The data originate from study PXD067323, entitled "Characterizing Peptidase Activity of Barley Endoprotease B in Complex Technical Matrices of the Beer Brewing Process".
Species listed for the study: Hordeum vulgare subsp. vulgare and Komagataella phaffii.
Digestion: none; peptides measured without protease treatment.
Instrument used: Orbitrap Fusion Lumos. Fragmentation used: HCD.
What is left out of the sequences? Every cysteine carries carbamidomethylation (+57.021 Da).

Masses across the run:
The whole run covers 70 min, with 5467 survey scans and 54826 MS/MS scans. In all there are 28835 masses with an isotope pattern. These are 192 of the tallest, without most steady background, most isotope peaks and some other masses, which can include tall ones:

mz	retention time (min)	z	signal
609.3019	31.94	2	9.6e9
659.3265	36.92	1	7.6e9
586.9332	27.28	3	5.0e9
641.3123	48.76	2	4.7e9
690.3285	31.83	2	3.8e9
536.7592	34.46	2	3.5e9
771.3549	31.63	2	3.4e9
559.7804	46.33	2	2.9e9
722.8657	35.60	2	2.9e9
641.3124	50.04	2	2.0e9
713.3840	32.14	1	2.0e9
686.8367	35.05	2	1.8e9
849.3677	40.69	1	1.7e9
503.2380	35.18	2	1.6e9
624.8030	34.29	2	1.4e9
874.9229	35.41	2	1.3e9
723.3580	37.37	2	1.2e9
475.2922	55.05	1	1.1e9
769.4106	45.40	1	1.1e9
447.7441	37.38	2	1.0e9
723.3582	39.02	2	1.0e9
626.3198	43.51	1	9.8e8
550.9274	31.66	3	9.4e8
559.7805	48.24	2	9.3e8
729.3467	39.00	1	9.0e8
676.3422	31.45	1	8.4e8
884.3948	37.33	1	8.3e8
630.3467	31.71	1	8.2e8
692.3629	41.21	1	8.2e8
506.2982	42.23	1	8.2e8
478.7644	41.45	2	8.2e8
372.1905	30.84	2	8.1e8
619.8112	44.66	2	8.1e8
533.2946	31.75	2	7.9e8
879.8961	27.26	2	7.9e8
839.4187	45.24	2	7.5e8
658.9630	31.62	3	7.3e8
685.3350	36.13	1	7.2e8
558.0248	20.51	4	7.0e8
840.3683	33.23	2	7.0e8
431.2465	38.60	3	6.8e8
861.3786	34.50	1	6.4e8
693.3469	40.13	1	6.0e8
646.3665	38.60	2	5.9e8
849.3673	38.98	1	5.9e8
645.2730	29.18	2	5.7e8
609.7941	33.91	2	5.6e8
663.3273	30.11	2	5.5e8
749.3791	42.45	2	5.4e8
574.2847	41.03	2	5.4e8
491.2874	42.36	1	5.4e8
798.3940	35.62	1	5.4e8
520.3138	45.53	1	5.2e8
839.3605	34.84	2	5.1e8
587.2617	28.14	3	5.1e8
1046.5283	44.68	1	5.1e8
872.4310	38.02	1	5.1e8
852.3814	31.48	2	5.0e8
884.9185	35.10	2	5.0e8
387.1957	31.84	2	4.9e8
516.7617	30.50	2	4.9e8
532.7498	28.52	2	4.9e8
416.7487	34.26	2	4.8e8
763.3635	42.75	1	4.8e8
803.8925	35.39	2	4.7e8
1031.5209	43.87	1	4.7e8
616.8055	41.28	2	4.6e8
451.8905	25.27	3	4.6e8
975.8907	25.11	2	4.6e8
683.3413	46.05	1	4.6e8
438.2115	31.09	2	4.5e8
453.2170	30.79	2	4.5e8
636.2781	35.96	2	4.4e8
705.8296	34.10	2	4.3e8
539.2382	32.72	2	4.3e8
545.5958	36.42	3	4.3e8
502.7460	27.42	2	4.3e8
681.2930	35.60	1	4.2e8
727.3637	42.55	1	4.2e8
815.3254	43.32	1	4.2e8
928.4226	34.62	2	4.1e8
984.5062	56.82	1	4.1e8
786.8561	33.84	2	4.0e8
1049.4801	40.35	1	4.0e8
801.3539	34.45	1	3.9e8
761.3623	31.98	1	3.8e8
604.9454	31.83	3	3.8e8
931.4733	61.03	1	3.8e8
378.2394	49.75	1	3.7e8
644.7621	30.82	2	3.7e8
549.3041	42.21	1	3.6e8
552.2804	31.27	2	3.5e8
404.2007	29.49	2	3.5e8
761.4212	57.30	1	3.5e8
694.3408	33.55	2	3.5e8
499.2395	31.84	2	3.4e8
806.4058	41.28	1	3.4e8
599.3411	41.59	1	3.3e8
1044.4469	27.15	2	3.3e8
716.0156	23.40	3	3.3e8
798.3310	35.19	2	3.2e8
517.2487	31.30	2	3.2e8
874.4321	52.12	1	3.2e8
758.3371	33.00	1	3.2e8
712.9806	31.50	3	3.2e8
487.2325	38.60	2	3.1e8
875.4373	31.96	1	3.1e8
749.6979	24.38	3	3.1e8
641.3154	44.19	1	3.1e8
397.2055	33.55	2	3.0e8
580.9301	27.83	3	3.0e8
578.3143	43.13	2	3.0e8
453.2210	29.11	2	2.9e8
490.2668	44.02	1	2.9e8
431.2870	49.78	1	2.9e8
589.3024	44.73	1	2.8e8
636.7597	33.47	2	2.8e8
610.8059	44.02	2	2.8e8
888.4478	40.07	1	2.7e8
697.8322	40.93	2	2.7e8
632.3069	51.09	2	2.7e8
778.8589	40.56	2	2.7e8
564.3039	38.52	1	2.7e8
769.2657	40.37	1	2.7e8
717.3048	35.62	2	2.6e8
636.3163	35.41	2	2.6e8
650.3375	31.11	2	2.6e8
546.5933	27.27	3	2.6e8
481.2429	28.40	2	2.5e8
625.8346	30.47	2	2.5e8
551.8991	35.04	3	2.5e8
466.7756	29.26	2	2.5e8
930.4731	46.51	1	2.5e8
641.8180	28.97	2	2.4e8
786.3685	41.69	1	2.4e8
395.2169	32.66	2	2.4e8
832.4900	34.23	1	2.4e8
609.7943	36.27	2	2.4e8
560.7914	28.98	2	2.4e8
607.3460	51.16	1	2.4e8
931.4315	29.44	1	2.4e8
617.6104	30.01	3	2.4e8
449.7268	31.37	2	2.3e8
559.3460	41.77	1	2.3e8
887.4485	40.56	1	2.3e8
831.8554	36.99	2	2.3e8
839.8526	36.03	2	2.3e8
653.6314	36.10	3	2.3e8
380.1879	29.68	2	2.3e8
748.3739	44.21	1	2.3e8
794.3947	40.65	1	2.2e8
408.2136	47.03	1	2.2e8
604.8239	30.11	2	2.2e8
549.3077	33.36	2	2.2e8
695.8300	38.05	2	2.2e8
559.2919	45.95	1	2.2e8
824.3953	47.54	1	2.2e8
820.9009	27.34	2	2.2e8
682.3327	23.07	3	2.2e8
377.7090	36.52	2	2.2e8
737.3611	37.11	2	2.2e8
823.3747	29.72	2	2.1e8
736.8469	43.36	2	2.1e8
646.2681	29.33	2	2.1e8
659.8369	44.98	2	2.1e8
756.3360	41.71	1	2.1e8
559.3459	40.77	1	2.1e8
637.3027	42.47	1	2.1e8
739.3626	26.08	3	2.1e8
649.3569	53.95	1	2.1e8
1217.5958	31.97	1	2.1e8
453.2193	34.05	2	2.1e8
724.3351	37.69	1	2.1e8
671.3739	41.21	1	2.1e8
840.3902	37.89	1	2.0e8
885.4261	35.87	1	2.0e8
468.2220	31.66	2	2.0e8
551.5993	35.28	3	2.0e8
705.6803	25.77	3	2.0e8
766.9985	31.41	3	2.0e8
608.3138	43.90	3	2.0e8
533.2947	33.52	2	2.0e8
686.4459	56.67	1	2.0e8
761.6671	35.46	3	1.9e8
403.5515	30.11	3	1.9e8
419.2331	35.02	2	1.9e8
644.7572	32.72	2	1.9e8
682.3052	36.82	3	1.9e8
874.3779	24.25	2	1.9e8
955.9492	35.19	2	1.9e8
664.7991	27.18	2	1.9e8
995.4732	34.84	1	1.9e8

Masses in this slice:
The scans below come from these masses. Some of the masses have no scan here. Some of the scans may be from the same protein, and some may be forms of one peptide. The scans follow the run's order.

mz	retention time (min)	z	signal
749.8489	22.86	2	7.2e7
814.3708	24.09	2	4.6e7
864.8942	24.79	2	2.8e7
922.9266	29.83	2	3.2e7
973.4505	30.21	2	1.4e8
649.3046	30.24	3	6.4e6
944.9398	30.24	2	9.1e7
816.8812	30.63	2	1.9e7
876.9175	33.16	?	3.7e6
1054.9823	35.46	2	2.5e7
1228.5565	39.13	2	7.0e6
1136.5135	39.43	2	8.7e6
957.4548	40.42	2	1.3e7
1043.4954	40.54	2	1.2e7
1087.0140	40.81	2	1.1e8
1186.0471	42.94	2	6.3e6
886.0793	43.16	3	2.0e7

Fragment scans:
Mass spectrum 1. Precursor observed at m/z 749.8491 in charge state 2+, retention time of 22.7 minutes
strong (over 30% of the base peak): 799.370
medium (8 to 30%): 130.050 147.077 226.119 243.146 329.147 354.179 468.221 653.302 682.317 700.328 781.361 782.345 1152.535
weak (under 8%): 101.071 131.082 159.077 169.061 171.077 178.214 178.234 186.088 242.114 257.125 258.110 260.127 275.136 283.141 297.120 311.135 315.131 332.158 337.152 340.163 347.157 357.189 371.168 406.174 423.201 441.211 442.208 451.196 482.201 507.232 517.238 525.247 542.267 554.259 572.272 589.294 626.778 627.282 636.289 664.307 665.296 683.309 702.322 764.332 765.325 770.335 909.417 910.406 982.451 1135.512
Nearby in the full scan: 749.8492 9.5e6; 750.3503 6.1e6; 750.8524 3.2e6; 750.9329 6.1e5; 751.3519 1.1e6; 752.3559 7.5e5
Rank 1: SATSPQQPGQGQGQQ - confident, 99%
From: Predicted protein (F2EA67, Hordeum vulgare)
Assigned peaks: Imm-Q at 101.07, y1-NH3 at 130.05, a2 at 131.08, y1 at 147.08, b2 at 159.08, int GQ at 186.09, int PQ at 226.12, b3-H2O at 242.11, y2-H2O at 257.13, y2-NH3 at 258.11, b3 at 260.13, y2 at 275.14, int QPG at 283.14, y3-NH3 at 315.13, b4-H2O at 329.15, y3 at 332.16, int PGQG at 340.16, b4 at 347.16, int PQQ at 354.18, int GQGQ at 371.17, int SPQQ at 441.21, y4-H2O at 442.21, int PGQGQ at 468.22, y5 at 517.24, int PGQGQG at 525.25, b6-H2O at 554.26, b6 at 572.27, b7-H2O at 682.32, b7 at 700.33, y7 at 702.32, y8-NH3 at 782.35, y8 at 799.37, y9-NH3 at 910.41, y11-NH3 at 1135.51, y11 at 1152.54

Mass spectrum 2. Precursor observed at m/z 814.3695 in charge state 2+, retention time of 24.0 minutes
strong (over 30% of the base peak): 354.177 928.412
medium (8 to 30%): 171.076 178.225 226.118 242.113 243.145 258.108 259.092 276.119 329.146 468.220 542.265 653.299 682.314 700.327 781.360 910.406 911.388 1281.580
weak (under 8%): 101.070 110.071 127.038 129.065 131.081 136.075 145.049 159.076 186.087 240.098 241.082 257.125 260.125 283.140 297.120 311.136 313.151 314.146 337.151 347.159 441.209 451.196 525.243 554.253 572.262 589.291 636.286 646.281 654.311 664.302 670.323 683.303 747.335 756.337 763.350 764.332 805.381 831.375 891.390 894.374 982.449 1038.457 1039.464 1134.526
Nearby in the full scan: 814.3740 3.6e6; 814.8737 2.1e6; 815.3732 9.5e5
Against scan 1, this peptide measures about 129.04 Da heavier. The peaks in common include scan 1's b2, b3, b4, b6 and b7. Moved by the same mass: scan 1's y1 to 276.12 (y2 here), y5 to 646.28 (y6 here), y7 to 831.38 (y8 here), y8 to 928.41 (y9 here), y11 to 1281.58 (y12 here).
Rank 1: SATSPQQPGQGQGQQE - confident, 99%
From: Predicted protein (F2EA67, Hordeum vulgare)
Assigned peaks: Imm-Q at 101.07, a2 at 131.08, b2 at 159.08, int GQ at 186.09, int PQ at 226.12, b3-H2O at 242.11, int QQ at 257.13, y2-H2O at 258.11, y2-NH3 at 259.09, b3 at 260.13, y2 at 276.12, int QPG at 283.14, int SPQ at 313.15, int QGQ at 314.15, b4-H2O at 329.15, b4 at 347.16, int PQQ at 354.18, int SPQQ at 441.21, int PGQGQ at 468.22, int PGQGQG at 525.24, b6-H2O at 554.25, b6 at 572.26, y6 at 646.28, b7-H2O at 682.31, b7-NH3 at 683.30, b7 at 700.33, y7-H2O at 756.34, y8 at 831.38, y9-H2O at 910.41, y9-NH3 at 911.39, y9 at 928.41, b10 at 982.45, y10-H2O at 1038.46, b11 at 1039.46, y12 at 1281.58

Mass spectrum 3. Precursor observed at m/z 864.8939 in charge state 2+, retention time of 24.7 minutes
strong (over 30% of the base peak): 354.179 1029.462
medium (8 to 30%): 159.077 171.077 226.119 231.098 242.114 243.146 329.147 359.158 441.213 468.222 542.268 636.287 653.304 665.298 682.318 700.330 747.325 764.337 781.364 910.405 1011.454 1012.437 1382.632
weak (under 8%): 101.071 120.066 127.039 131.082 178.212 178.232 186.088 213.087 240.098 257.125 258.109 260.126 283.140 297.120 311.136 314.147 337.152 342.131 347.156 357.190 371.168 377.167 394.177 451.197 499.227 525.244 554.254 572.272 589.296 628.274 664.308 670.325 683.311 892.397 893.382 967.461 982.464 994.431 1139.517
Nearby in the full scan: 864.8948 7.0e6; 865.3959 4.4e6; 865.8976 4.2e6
Against scan 2, the neutral mass is about 101.05 Da heavier. Recurring here: scan 2's b2, b3, b4, b6, b7 and b10. Moved by the same mass: scan 2's y2 to 377.17 (y3 here), y6 to 747.33 (y7 here), y9 to 1029.46 (y10 here), y12 to 1382.63 (y13 here).
Rank 1: SATSPQQPGQGQGQQET - confident, 99%
From: Predicted protein (F2EA67, Hordeum vulgare)
Assigned peaks: Imm-Q at 101.07, y1 at 120.07, a2 at 131.08, b2 at 159.08, int GQ at 186.09, int PQ at 226.12, y2-H2O at 231.10, int QE-H2O at 240.10, b3-H2O at 242.11, int QQ at 257.13, int QE at 258.11, b3 at 260.13, int QPG at 283.14, int QGQ at 314.15, b4-H2O at 329.15, b4 at 347.16, int PQQ at 354.18, y3-H2O at 359.16, int GQGQ at 371.17, y3 at 377.17, int SPQQ at 441.21, int PGQGQ at 468.22, int PGQGQG at 525.24, b6-H2O at 554.25, b6 at 572.27, b7-H2O at 682.32, b7-NH3 at 683.31, b7 at 700.33, y7 at 747.33, b10 at 982.46, y10-H2O at 1011.45, y10-NH3 at 1012.44, y10 at 1029.46, y11-H2O at 1139.52, y13 at 1382.63

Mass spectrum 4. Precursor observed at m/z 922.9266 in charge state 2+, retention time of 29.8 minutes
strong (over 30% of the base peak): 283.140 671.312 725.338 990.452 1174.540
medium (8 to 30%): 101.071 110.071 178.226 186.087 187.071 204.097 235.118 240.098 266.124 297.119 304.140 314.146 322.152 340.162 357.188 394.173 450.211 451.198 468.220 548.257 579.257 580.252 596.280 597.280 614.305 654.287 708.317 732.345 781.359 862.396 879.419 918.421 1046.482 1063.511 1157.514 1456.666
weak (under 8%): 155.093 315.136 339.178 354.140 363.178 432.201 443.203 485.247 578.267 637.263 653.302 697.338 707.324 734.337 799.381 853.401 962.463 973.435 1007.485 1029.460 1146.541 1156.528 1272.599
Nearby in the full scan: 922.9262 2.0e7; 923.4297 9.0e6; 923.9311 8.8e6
Rank 1: SPHQPGQWQQPGQGQQG - confident, 99%
From: Predicted protein (F2EA67, Hordeum vulgare)
Assigned peaks: Imm-Q at 101.07, Imm-H at 110.07, y2-H2O at 186.09, y2-NH3 at 187.07, y2 at 204.10, int PH at 235.12, int HQ at 266.12, int QPG at 283.14, b3-H2O at 304.14, y3-H2O at 314.15, b3 at 322.15, int PGQG at 340.16, int PHQ at 363.18, b4-H2O at 432.20, int QWQ at 443.20, b4 at 450.21, b8-NH3^2 at 451.20, int PGQGQ at 468.22, b10-NH3^2 at 579.26, int PGQGQQ at 596.28, int PGQWQ at 597.28, y7-NH3 at 654.29, y7 at 671.31, int PGQWQQ at 725.34, b7 at 732.35, y16^2 at 879.42, b8 at 918.42, b9-NH3 at 1029.46, b9 at 1046.48, a10 at 1146.54, b10-H2O at 1156.53, b10-NH3 at 1157.51, b10 at 1174.54, b13 at 1456.67

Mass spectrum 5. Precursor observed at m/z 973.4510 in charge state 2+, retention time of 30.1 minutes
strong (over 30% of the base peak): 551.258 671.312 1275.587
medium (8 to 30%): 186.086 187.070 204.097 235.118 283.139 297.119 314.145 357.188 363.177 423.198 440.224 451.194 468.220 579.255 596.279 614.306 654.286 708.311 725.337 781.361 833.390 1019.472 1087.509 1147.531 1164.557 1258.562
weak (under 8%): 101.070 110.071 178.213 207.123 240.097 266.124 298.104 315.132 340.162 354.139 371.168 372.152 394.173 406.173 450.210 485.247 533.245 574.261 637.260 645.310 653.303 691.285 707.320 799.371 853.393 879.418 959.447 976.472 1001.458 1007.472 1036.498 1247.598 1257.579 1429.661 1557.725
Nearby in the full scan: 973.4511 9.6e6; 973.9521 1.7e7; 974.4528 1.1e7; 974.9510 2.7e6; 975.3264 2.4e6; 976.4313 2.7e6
Relative to scan 4, this peptide measures about 101.05 Da heavier. Shared peaks include scan 4's y2, y7 and y16^2. Moved by the same mass: scan 4's b3 to 423.20 (b4 here), b4 to 551.26 (b5 here), b7 to 833.39 (b8 here), b8 to 1019.47 (b9 here), b9 to 1147.53 (b10 here).
Rank 1: TSPHQPGQWQQPGQGQQG - confident, 99%
From: Predicted protein (F2EA67, Hordeum vulgare)
Assigned peaks: Imm-Q at 101.07, Imm-H at 110.07, y2-H2O at 186.09, y2-NH3 at 187.07, y2 at 204.10, int PH-CO at 207.12, int PH at 235.12, int HQ at 266.12, int QPG at 283.14, y3-H2O at 314.15, y3-NH3 at 315.13, int PGQG at 340.16, int PHQ at 363.18, y4-H2O at 371.17, y4-NH3 at 372.15, b4 at 423.20, int SPHQ at 450.21, int PGQGQ at 468.22, b5-H2O at 533.25, b5 at 551.26, y6 at 574.26, int PGQGQQ at 596.28, int PHQPGQ at 645.31, y7-NH3 at 654.29, y7 at 671.31, int PGQWQQ at 725.34, y8 at 799.37, b8 at 833.39, y16^2 at 879.42, b9-H2O at 1001.46, b9 at 1019.47, b10 at 1147.53, a11 at 1247.60, b11-H2O at 1257.58, b11-NH3 at 1258.56, b11 at 1275.59, b13 at 1429.66, b14 at 1557.73

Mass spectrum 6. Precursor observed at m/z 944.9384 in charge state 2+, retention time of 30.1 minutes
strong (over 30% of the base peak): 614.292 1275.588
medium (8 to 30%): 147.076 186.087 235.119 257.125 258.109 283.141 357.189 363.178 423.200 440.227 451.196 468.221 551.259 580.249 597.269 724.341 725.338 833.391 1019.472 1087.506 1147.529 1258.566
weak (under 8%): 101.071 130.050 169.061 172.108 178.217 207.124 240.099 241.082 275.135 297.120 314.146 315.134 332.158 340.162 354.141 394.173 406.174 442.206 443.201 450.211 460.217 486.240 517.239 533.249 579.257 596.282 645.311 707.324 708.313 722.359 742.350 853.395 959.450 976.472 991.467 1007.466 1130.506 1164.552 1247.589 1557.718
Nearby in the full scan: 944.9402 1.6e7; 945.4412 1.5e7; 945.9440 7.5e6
Compared with scan 5, the neutral mass is about 57.03 Da lighter. Shared peaks include that scan's b4, b5, b8, b9, b10, b11 and b14. Moved by the same mass: that scan's y2 to 147.08 (y1 here), y6 to 517.24 (y5 here), y7 to 614.29 (y6 here), y8 to 742.35 (y7 here).
Rank 1: TSPHQPGQWQQPGQGQQ - confident, 99%
From: Predicted protein (F2EA67, Hordeum vulgare)
Assigned peaks: Imm-Q at 101.07, y1-NH3 at 130.05, y1 at 147.08, int GQ at 186.09, int PH-CO at 207.12, int PH at 235.12, y2-H2O at 257.13, y2-NH3 at 258.11, y2 at 275.14, int QPG at 283.14, y3-H2O at 314.15, y3-NH3 at 315.13, y3 at 332.16, int PGQG at 340.16, int PHQ at 363.18, b4 at 423.20, y4-H2O at 442.21, int SPHQ at 450.21, y4 at 460.22, int PGQGQ at 468.22, y5 at 517.24, b5-H2O at 533.25, b5 at 551.26, y6-NH3 at 597.27, y6 at 614.29, int PHQPGQ at 645.31, int PGQWQQ at 725.34, y7 at 742.35, b8 at 833.39, b9 at 1019.47, b10-NH3 at 1130.51, b10 at 1147.53, a11 at 1247.59, b11-NH3 at 1258.57, b11 at 1275.59, b14 at 1557.72

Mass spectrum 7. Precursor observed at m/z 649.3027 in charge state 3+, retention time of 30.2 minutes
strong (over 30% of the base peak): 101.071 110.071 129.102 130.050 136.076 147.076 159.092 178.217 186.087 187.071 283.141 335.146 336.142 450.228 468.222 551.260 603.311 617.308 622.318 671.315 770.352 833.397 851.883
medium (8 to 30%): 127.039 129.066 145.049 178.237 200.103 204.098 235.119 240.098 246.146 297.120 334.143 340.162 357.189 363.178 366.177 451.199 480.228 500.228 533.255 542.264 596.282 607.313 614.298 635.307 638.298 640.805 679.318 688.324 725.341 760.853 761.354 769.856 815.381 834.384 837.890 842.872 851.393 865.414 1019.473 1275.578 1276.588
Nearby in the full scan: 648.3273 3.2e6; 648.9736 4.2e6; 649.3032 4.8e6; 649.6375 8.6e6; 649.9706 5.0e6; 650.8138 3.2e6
Same neutral mass as scan 5, at another charge and at about the same time. The peaks in common include scan 5's b5, b8, b9, b11, y2 and y7.
Rank 1: TSPHQPGQWQQPGQGQQG - fairly confident, 90%
From: Predicted protein (F2EA67, Hordeum vulgare)
Assigned peaks: Imm-Q at 101.07, Imm-H at 110.07, Imm-W at 159.09, y2-H2O at 186.09, y2-NH3 at 187.07, y2 at 204.10, b5-H2O at 533.26, b5 at 551.26, b11^2 at 638.30, y7 at 671.32, b14-H2O^2 at 770.35, b8-H2O at 815.38, b8 at 833.40, b9 at 1019.47, b11 at 1275.58, b11+i at 1276.59

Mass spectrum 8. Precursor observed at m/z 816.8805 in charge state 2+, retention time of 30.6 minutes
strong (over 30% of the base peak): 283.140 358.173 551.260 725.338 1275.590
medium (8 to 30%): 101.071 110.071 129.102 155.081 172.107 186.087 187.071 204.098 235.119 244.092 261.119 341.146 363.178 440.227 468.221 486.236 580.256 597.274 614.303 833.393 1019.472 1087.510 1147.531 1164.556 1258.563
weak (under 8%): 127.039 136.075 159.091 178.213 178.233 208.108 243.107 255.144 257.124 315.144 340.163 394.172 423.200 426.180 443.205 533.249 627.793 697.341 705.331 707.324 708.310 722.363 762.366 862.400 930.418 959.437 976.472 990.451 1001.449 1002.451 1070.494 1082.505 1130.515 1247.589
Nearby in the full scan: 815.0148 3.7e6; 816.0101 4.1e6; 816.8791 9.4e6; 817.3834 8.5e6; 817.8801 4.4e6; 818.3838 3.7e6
Compared with scan 6, the neutral mass is about 256.12 Da lighter. Shared peaks include scan 6's b4, b5, b8, b9, b10 and b11. Shifted by that mass: that scan's y4 to 204.10 (y2 here), y5 to 261.12 (y3 here), y6 to 358.17 (y4 here), y7 to 486.24 (y5 here).
Rank 1: TSPHQPGQWQQPGQG - confident, 99%
From: Predicted protein (F2EA67, Hordeum vulgare)
Assigned peaks: Imm-Q at 101.07, Imm-H at 110.07, int PG at 155.08, Imm-W at 159.09, y2-H2O at 186.09, y2-NH3 at 187.07, y2 at 204.10, int PH at 235.12, y3-NH3 at 244.09, int QQ at 257.12, y3 at 261.12, int QPG at 283.14, int QW at 315.14, y4-H2O at 340.16, y4-NH3 at 341.15, y4 at 358.17, int PHQ at 363.18, b4 at 423.20, int QWQ at 443.21, y5 at 486.24, b5-H2O at 533.25, b5 at 551.26, b7 at 705.33, int PGQWQQ at 725.34, b8 at 833.39, b9-NH3 at 1002.45, b9 at 1019.47, y10 at 1082.51, b10-NH3 at 1130.52, b10 at 1147.53, a11 at 1247.59, b11-NH3 at 1258.56, b11 at 1275.59

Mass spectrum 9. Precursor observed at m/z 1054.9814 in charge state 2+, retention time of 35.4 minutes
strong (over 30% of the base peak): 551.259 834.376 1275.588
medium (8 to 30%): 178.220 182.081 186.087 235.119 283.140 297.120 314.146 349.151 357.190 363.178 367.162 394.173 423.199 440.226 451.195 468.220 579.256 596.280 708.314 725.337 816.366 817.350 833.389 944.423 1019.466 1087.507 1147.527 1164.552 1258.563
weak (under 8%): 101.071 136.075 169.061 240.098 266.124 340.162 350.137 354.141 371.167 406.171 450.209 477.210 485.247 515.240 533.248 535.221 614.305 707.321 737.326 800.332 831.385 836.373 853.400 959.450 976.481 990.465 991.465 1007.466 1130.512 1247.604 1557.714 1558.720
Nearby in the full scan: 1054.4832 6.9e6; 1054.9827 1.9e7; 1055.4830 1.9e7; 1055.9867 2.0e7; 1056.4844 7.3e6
Compared with scan 5, the neutral mass is about 163.06 Da heavier. The peaks in common include scan 5's b4, b5, b8, b9, b10, b11 and b14. Moved by the same mass: that scan's y2 to 367.16 (y3 here), y6 to 737.33 (y7 here), y7 to 834.38 (y8 here).
Rank 1: TSPHQPGQWQQPGQGQQGY - confident, 99%
From: Predicted protein (F2EA67, Hordeum vulgare)
Assigned peaks: Imm-Q at 101.07, Imm-Y at 136.08, y1 at 182.08, int GQ at 186.09, int PH at 235.12, int HQ at 266.12, int QPG at 283.14, int QGQ at 314.15, int PGQG at 340.16, y3-H2O at 349.15, y3-NH3 at 350.14, int PHQ at 363.18, y3 at 367.16, int GQGQ at 371.17, b4 at 423.20, int SPHQ at 450.21, int PGQGQ at 468.22, y4-H2O at 477.21, b5-H2O at 533.25, y5-NH3 at 535.22, b5 at 551.26, int PGQGQQ at 596.28, int PGQWQQ at 725.34, y7 at 737.33, b8-NH3 at 816.37, y8-NH3 at 817.35, b8 at 833.39, y8 at 834.38, b9 at 1019.47, b10-NH3 at 1130.51, b10 at 1147.53, b11-NH3 at 1258.56, b11 at 1275.59, b14 at 1557.71, y14 at 1558.72

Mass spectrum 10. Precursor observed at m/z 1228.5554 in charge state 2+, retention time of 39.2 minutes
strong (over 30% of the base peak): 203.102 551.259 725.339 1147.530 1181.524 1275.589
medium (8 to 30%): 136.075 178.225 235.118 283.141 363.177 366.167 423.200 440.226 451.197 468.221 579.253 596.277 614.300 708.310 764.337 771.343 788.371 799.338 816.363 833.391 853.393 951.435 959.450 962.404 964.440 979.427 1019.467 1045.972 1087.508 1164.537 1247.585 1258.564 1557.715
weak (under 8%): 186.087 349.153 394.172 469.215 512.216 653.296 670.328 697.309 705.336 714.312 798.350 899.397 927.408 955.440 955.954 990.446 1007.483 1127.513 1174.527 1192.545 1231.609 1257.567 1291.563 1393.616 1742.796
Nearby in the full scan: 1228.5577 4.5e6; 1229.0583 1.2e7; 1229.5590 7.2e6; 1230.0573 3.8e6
Against scan 9, this peptide measures about 347.15 Da heavier. The peaks in common include scan 9's b4, b5, b8, b9, b10, b11 and b14. Moved by the same mass: that scan's y3 to 714.31 (y6 here), y8 to 1181.52 (y11 here).
Rank 1: TSPHQPGQWQQPGQGQQGYYPS - confident, 99%
From: Predicted protein (F2EA67, Hordeum vulgare)
Assigned peaks: Imm-Y at 136.08, int GQ at 186.09, y2 at 203.10, int PH at 235.12, int QPG at 283.14, int QGY at 349.15, int PHQ at 363.18, y3 at 366.17, b4 at 423.20, int PGQGQ at 468.22, int QGYY at 512.22, b5 at 551.26, int PGQGQQ at 596.28, b7 at 705.34, y6 at 714.31, int PGQWQQ at 725.34, b8-NH3 at 816.36, b8 at 833.39, y8 at 899.40, b17-NH3^2 at 927.41, b18-H2O^2 at 955.44, b18^2 at 964.44, b9 at 1019.47, b19^2 at 1045.97, b20^2 at 1127.51, b10 at 1147.53, y11 at 1181.52, b11-H2O at 1257.57, b11-NH3 at 1258.56, b11 at 1275.59, y12-H2O at 1291.56, b14 at 1557.72, b16 at 1742.80

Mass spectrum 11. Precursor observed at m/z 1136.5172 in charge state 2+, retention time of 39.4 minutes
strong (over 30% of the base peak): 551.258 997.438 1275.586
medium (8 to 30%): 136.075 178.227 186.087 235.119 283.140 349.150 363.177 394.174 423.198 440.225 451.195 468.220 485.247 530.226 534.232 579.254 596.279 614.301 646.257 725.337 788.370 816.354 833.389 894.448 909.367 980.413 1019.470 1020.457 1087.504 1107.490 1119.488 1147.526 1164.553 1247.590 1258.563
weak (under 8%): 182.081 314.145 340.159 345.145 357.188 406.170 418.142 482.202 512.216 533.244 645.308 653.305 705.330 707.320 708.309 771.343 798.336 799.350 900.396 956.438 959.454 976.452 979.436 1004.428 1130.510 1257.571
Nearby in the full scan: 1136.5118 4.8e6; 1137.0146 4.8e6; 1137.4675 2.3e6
Relative to scan 9, this peptide measures about 163.07 Da heavier. Recurring here: scan 9's b4, b5, b8, b9, b10, b11 and y1. Shifted by that mass: that scan's y3 to 530.23 (y4 here), y8 to 997.44 (y9 here).
Rank 1: TSPHQPGQWQQPGQGQQGYY - confident, 99%
From: Predicted protein (F2EA67, Hordeum vulgare)
Assigned peaks: Imm-Y at 136.08, y1 at 182.08, int GQ at 186.09, int PH at 235.12, int QPG at 283.14, int QGQ at 314.15, int PGQG at 340.16, y2 at 345.15, int QGY at 349.15, int PHQ at 363.18, b4 at 423.20, int PGQGQ at 468.22, y4-H2O at 512.22, y4 at 530.23, b5-H2O at 533.24, b5-NH3 at 534.23, b5 at 551.26, int PGQGQQ at 596.28, int PHQPGQ at 645.31, b7 at 705.33, int PGQWQQ at 725.34, b8 at 833.39, y9-NH3 at 980.41, y9 at 997.44, b9 at 1019.47, b10-NH3 at 1130.51, b10 at 1147.53, a11 at 1247.59, b11-H2O at 1257.57, b11-NH3 at 1258.56, b11 at 1275.59

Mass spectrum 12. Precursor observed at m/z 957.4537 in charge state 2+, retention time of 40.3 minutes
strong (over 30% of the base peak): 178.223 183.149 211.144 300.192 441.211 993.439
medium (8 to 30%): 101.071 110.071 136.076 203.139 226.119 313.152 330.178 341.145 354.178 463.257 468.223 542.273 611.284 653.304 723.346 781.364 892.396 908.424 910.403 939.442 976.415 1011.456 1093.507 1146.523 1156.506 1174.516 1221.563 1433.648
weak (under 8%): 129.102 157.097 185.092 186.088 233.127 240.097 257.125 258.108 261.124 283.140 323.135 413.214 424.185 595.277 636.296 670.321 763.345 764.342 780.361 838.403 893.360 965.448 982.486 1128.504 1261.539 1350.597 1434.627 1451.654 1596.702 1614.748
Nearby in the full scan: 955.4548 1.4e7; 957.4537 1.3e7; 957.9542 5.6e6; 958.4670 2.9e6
Rank 1: SPQQPGQGQGQQETYPIA - confident, 99%
From: Predicted protein (F2EA67, Hordeum vulgare)
Assigned peaks: Imm-Q at 101.07, Imm-Y at 136.08, a2 at 157.10, int PI-CO at 183.15, b2 at 185.09, int GQ at 186.09, y2 at 203.14, int PI at 211.14, int PQ at 226.12, int YP-CO at 233.13, int QE-H2O at 240.10, int QQ at 257.13, int QE at 258.11, int YP at 261.12, int QPG at 283.14, y3 at 300.19, b3 at 313.15, int PQQ at 354.18, a4 at 413.21, b4-NH3 at 424.19, b4 at 441.21, y4 at 463.26, int PGQGQ at 468.22, b6 at 595.28, b7 at 723.35, b8-NH3 at 763.35, b8 at 780.36, b9 at 908.42, b10 at 965.45, b11 at 1093.51, b12 at 1221.56, b13 at 1350.60, b14-H2O at 1433.65, b14-NH3 at 1434.63, b14 at 1451.65, b15-H2O at 1596.70

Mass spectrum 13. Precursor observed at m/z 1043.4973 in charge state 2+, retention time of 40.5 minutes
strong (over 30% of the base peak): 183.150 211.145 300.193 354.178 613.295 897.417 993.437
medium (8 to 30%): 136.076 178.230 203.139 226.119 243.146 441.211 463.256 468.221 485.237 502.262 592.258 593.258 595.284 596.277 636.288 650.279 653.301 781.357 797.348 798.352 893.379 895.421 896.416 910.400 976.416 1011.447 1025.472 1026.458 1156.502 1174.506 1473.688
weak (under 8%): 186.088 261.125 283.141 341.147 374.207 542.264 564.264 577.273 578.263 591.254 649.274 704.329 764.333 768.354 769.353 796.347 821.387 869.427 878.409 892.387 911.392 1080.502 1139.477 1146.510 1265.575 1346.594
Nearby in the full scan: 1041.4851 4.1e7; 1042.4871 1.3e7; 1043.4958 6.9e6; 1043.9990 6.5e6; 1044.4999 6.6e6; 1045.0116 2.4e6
Against scan 12, this peptide measures about 172.09 Da heavier. Recurring here: scan 12's y2, y3 and y4. Moved by the same mass: scan 12's b3 to 485.24 (b5 here), b4 to 613.30 (b6 here), b7 to 895.42 (b9 here), b9 to 1080.50 (b11 here), b11 to 1265.58 (b13 here).
Rank 1: ATSPQQPGQGQGQQETYPIA - fairly confident, 90%
From: Predicted protein (F2EA67, Hordeum vulgare)
Assigned peaks: Imm-Y at 136.08, y2 at 203.14, int QPG at 283.14, y3 at 300.19, int PQQ at 354.18, int YPI at 374.21, int SPQQ at 441.21, y4 at 463.26, int PGQGQ at 468.22, b5 at 485.24, b6-H2O at 595.28, b6-NH3 at 596.28, b6 at 613.30, b9-NH3 at 878.41, b9 at 895.42, b11 at 1080.50, b13 at 1265.58, y14 at 1473.69

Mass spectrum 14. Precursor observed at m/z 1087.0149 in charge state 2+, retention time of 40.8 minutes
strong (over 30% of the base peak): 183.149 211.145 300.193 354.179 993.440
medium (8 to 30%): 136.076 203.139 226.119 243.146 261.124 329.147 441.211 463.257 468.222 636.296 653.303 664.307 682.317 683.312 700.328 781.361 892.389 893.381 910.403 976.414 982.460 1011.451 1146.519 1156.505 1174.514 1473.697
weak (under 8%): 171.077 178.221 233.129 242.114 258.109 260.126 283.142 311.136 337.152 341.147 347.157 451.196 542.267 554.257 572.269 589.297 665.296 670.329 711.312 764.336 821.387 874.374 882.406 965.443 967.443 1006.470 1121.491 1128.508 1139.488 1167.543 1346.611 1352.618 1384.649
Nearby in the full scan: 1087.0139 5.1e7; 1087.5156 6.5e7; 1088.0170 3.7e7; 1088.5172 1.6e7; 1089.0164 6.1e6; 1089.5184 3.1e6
Compared with scan 13, the neutral mass is about 87.04 Da heavier. Recurring here: scan 13's y2, y3, y4 and y14. Shifted by that mass: that scan's b5 to 572.27 (b6 here), b6 to 700.33 (b7 here), b9 to 982.46 (b10 here), b11 to 1167.54 (b12 here), b13 to 1352.62 (b14 here).
Rank 1: SATSPQQPGQGQGQQETYPIA - confident, 99%
From: Predicted protein (F2EA67, Hordeum vulgare)
Assigned peaks: Imm-Y at 136.08, y2 at 203.14, b3-H2O at 242.11, b3 at 260.13, int QPG at 283.14, y3 at 300.19, b4-H2O at 329.15, b4 at 347.16, int PQQ at 354.18, int SPQQ at 441.21, y4 at 463.26, int PGQGQ at 468.22, b6-H2O at 554.26, b6 at 572.27, b7-H2O at 682.32, b7 at 700.33, b10-NH3 at 965.44, b10 at 982.46, b12 at 1167.54, b14 at 1352.62, y14 at 1473.70

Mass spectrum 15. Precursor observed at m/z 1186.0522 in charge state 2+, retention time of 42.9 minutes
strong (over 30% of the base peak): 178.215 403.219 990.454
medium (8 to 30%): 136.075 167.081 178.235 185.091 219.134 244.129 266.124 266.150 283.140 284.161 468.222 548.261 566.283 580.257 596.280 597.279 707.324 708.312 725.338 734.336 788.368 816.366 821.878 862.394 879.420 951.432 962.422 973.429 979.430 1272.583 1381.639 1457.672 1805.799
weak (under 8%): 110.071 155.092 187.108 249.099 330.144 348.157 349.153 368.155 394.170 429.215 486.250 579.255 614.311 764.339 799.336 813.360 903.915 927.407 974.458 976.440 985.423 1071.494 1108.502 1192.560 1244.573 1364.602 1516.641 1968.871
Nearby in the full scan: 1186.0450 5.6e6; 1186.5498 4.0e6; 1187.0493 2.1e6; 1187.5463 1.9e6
Rank 1: HQPGQWQQPGQGQQGYYPSVT - confident, 99%
From: Predicted protein (F2EA67, Hordeum vulgare)
Assigned peaks: Imm-H at 110.07, Imm-Y at 136.08, int PS-H2O at 167.08, int PS at 185.09, int SV at 187.11, y2 at 219.13, b2-NH3 at 249.10, b2 at 266.12, int PSV-H2O at 266.15, int QPG at 283.14, int PSV at 284.16, int YPS-H2O at 330.14, int YPS at 348.16, int QGY at 349.15, y4 at 403.22, int PGQGQ at 468.22, b5 at 548.26, y5 at 566.28, int PGQGQQ at 596.28, int PGQWQ at 597.28, int PGQWQQ at 725.34, b6 at 734.34, b15-NH3^2 at 813.36, b15^2 at 821.88, b7 at 862.39, b8-NH3 at 973.43, b8 at 990.45, b11 at 1272.58, y13-NH3 at 1364.60, y13 at 1381.64, b13 at 1457.67, b16 at 1805.80, b17 at 1968.87

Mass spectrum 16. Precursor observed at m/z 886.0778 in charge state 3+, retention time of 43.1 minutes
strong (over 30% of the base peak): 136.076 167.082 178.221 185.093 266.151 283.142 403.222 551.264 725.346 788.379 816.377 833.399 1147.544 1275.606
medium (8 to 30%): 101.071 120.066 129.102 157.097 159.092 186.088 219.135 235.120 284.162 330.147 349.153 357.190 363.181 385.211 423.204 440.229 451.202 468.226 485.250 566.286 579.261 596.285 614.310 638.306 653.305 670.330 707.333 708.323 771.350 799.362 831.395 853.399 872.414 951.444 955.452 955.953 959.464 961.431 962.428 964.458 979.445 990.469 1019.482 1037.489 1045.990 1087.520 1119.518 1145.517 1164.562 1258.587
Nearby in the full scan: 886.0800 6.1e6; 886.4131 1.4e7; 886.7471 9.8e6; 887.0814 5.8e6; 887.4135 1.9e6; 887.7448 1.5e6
Relative to scan 10, the neutral mass is about 200.12 Da heavier. Shared peaks include scan 10's b4, b5, b8, b9, b10, b11, b18^2 and b19^2. Moved by the same mass: that scan's y2 to 403.22 (y4 here), y3 to 566.29 (y5 here).
Rank 1: TSPHQPGQWQQPGQGQQGYYPSVT - fairly confident, 90%
From: Predicted protein (F2EA67, Hordeum vulgare)
Assigned peaks: Imm-Q at 101.07, y1 at 120.07, Imm-Y at 136.08, int SP-CO at 157.10, Imm-W at 159.09, int SP-H2O at 167.08, int SP at 185.09, int GQ at 186.09, y2 at 219.14, int PH at 235.12, int PSV-H2O at 266.15, int QPG at 283.14, int PSV at 284.16, int QGY at 349.15, int PHQ at 363.18, y4-H2O at 385.21, y4 at 403.22, b4 at 423.20, int PGQGQ at 468.23, b5 at 551.26, y5 at 566.29, int PGQGQQ at 596.29, b11^2 at 638.31, int PGQWQQ at 725.35, b15-NH3^2 at 799.36, b8-NH3 at 816.38, b8 at 833.40, b18-H2O^2 at 955.45, b18-NH3^2 at 955.95, b18^2 at 964.46, b9 at 1019.48, b19-NH3^2 at 1037.49, b19^2 at 1045.99, b10 at 1147.54, b11-NH3 at 1258.59, b11 at 1275.61

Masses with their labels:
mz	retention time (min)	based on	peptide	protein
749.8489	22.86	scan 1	SATSPQQPGQGQGQQ	Predicted protein (F2EA67)
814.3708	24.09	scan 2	SATSPQQPGQGQGQQE	Predicted protein (F2EA67)
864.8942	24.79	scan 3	SATSPQQPGQGQGQQET	Predicted protein (F2EA67)
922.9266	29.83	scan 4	SPHQPGQWQQPGQGQQG	Predicted protein (F2EA67)
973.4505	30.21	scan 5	TSPHQPGQWQQPGQGQQG	Predicted protein (F2EA67)
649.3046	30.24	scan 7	TSPHQPGQWQQPGQGQQG	Predicted protein (F2EA67)
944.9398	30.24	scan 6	TSPHQPGQWQQPGQGQQ	Predicted protein (F2EA67)
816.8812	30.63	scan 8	TSPHQPGQWQQPGQG	Predicted protein (F2EA67)
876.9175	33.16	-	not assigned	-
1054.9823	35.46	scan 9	TSPHQPGQWQQPGQGQQGY	Predicted protein (F2EA67)
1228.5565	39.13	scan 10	TSPHQPGQWQQPGQGQQGYYPS	Predicted protein (F2EA67)
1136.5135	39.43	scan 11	TSPHQPGQWQQPGQGQQGYY	Predicted protein (F2EA67)
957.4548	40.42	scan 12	SPQQPGQGQGQQETYPIA	Predicted protein (F2EA67)
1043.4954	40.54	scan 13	ATSPQQPGQGQGQQETYPIA	Predicted protein (F2EA67)
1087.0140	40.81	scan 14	SATSPQQPGQGQGQQETYPIA	Predicted protein (F2EA67)
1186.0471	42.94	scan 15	HQPGQWQQPGQGQQGYYPSVT	Predicted protein (F2EA67)
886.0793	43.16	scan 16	TSPHQPGQWQQPGQGQQGYYPSVT	Predicted protein (F2EA67)

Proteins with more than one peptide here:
- Scans 1, 2, 3, 4, 5, 6, 7, 8, 9, 10, 11, 12, 13, 14, 15 and 16: 15 peptides of Predicted protein (F2EA67, Hordeum vulgare). These scans cover residues 229-273 of its 747 residues.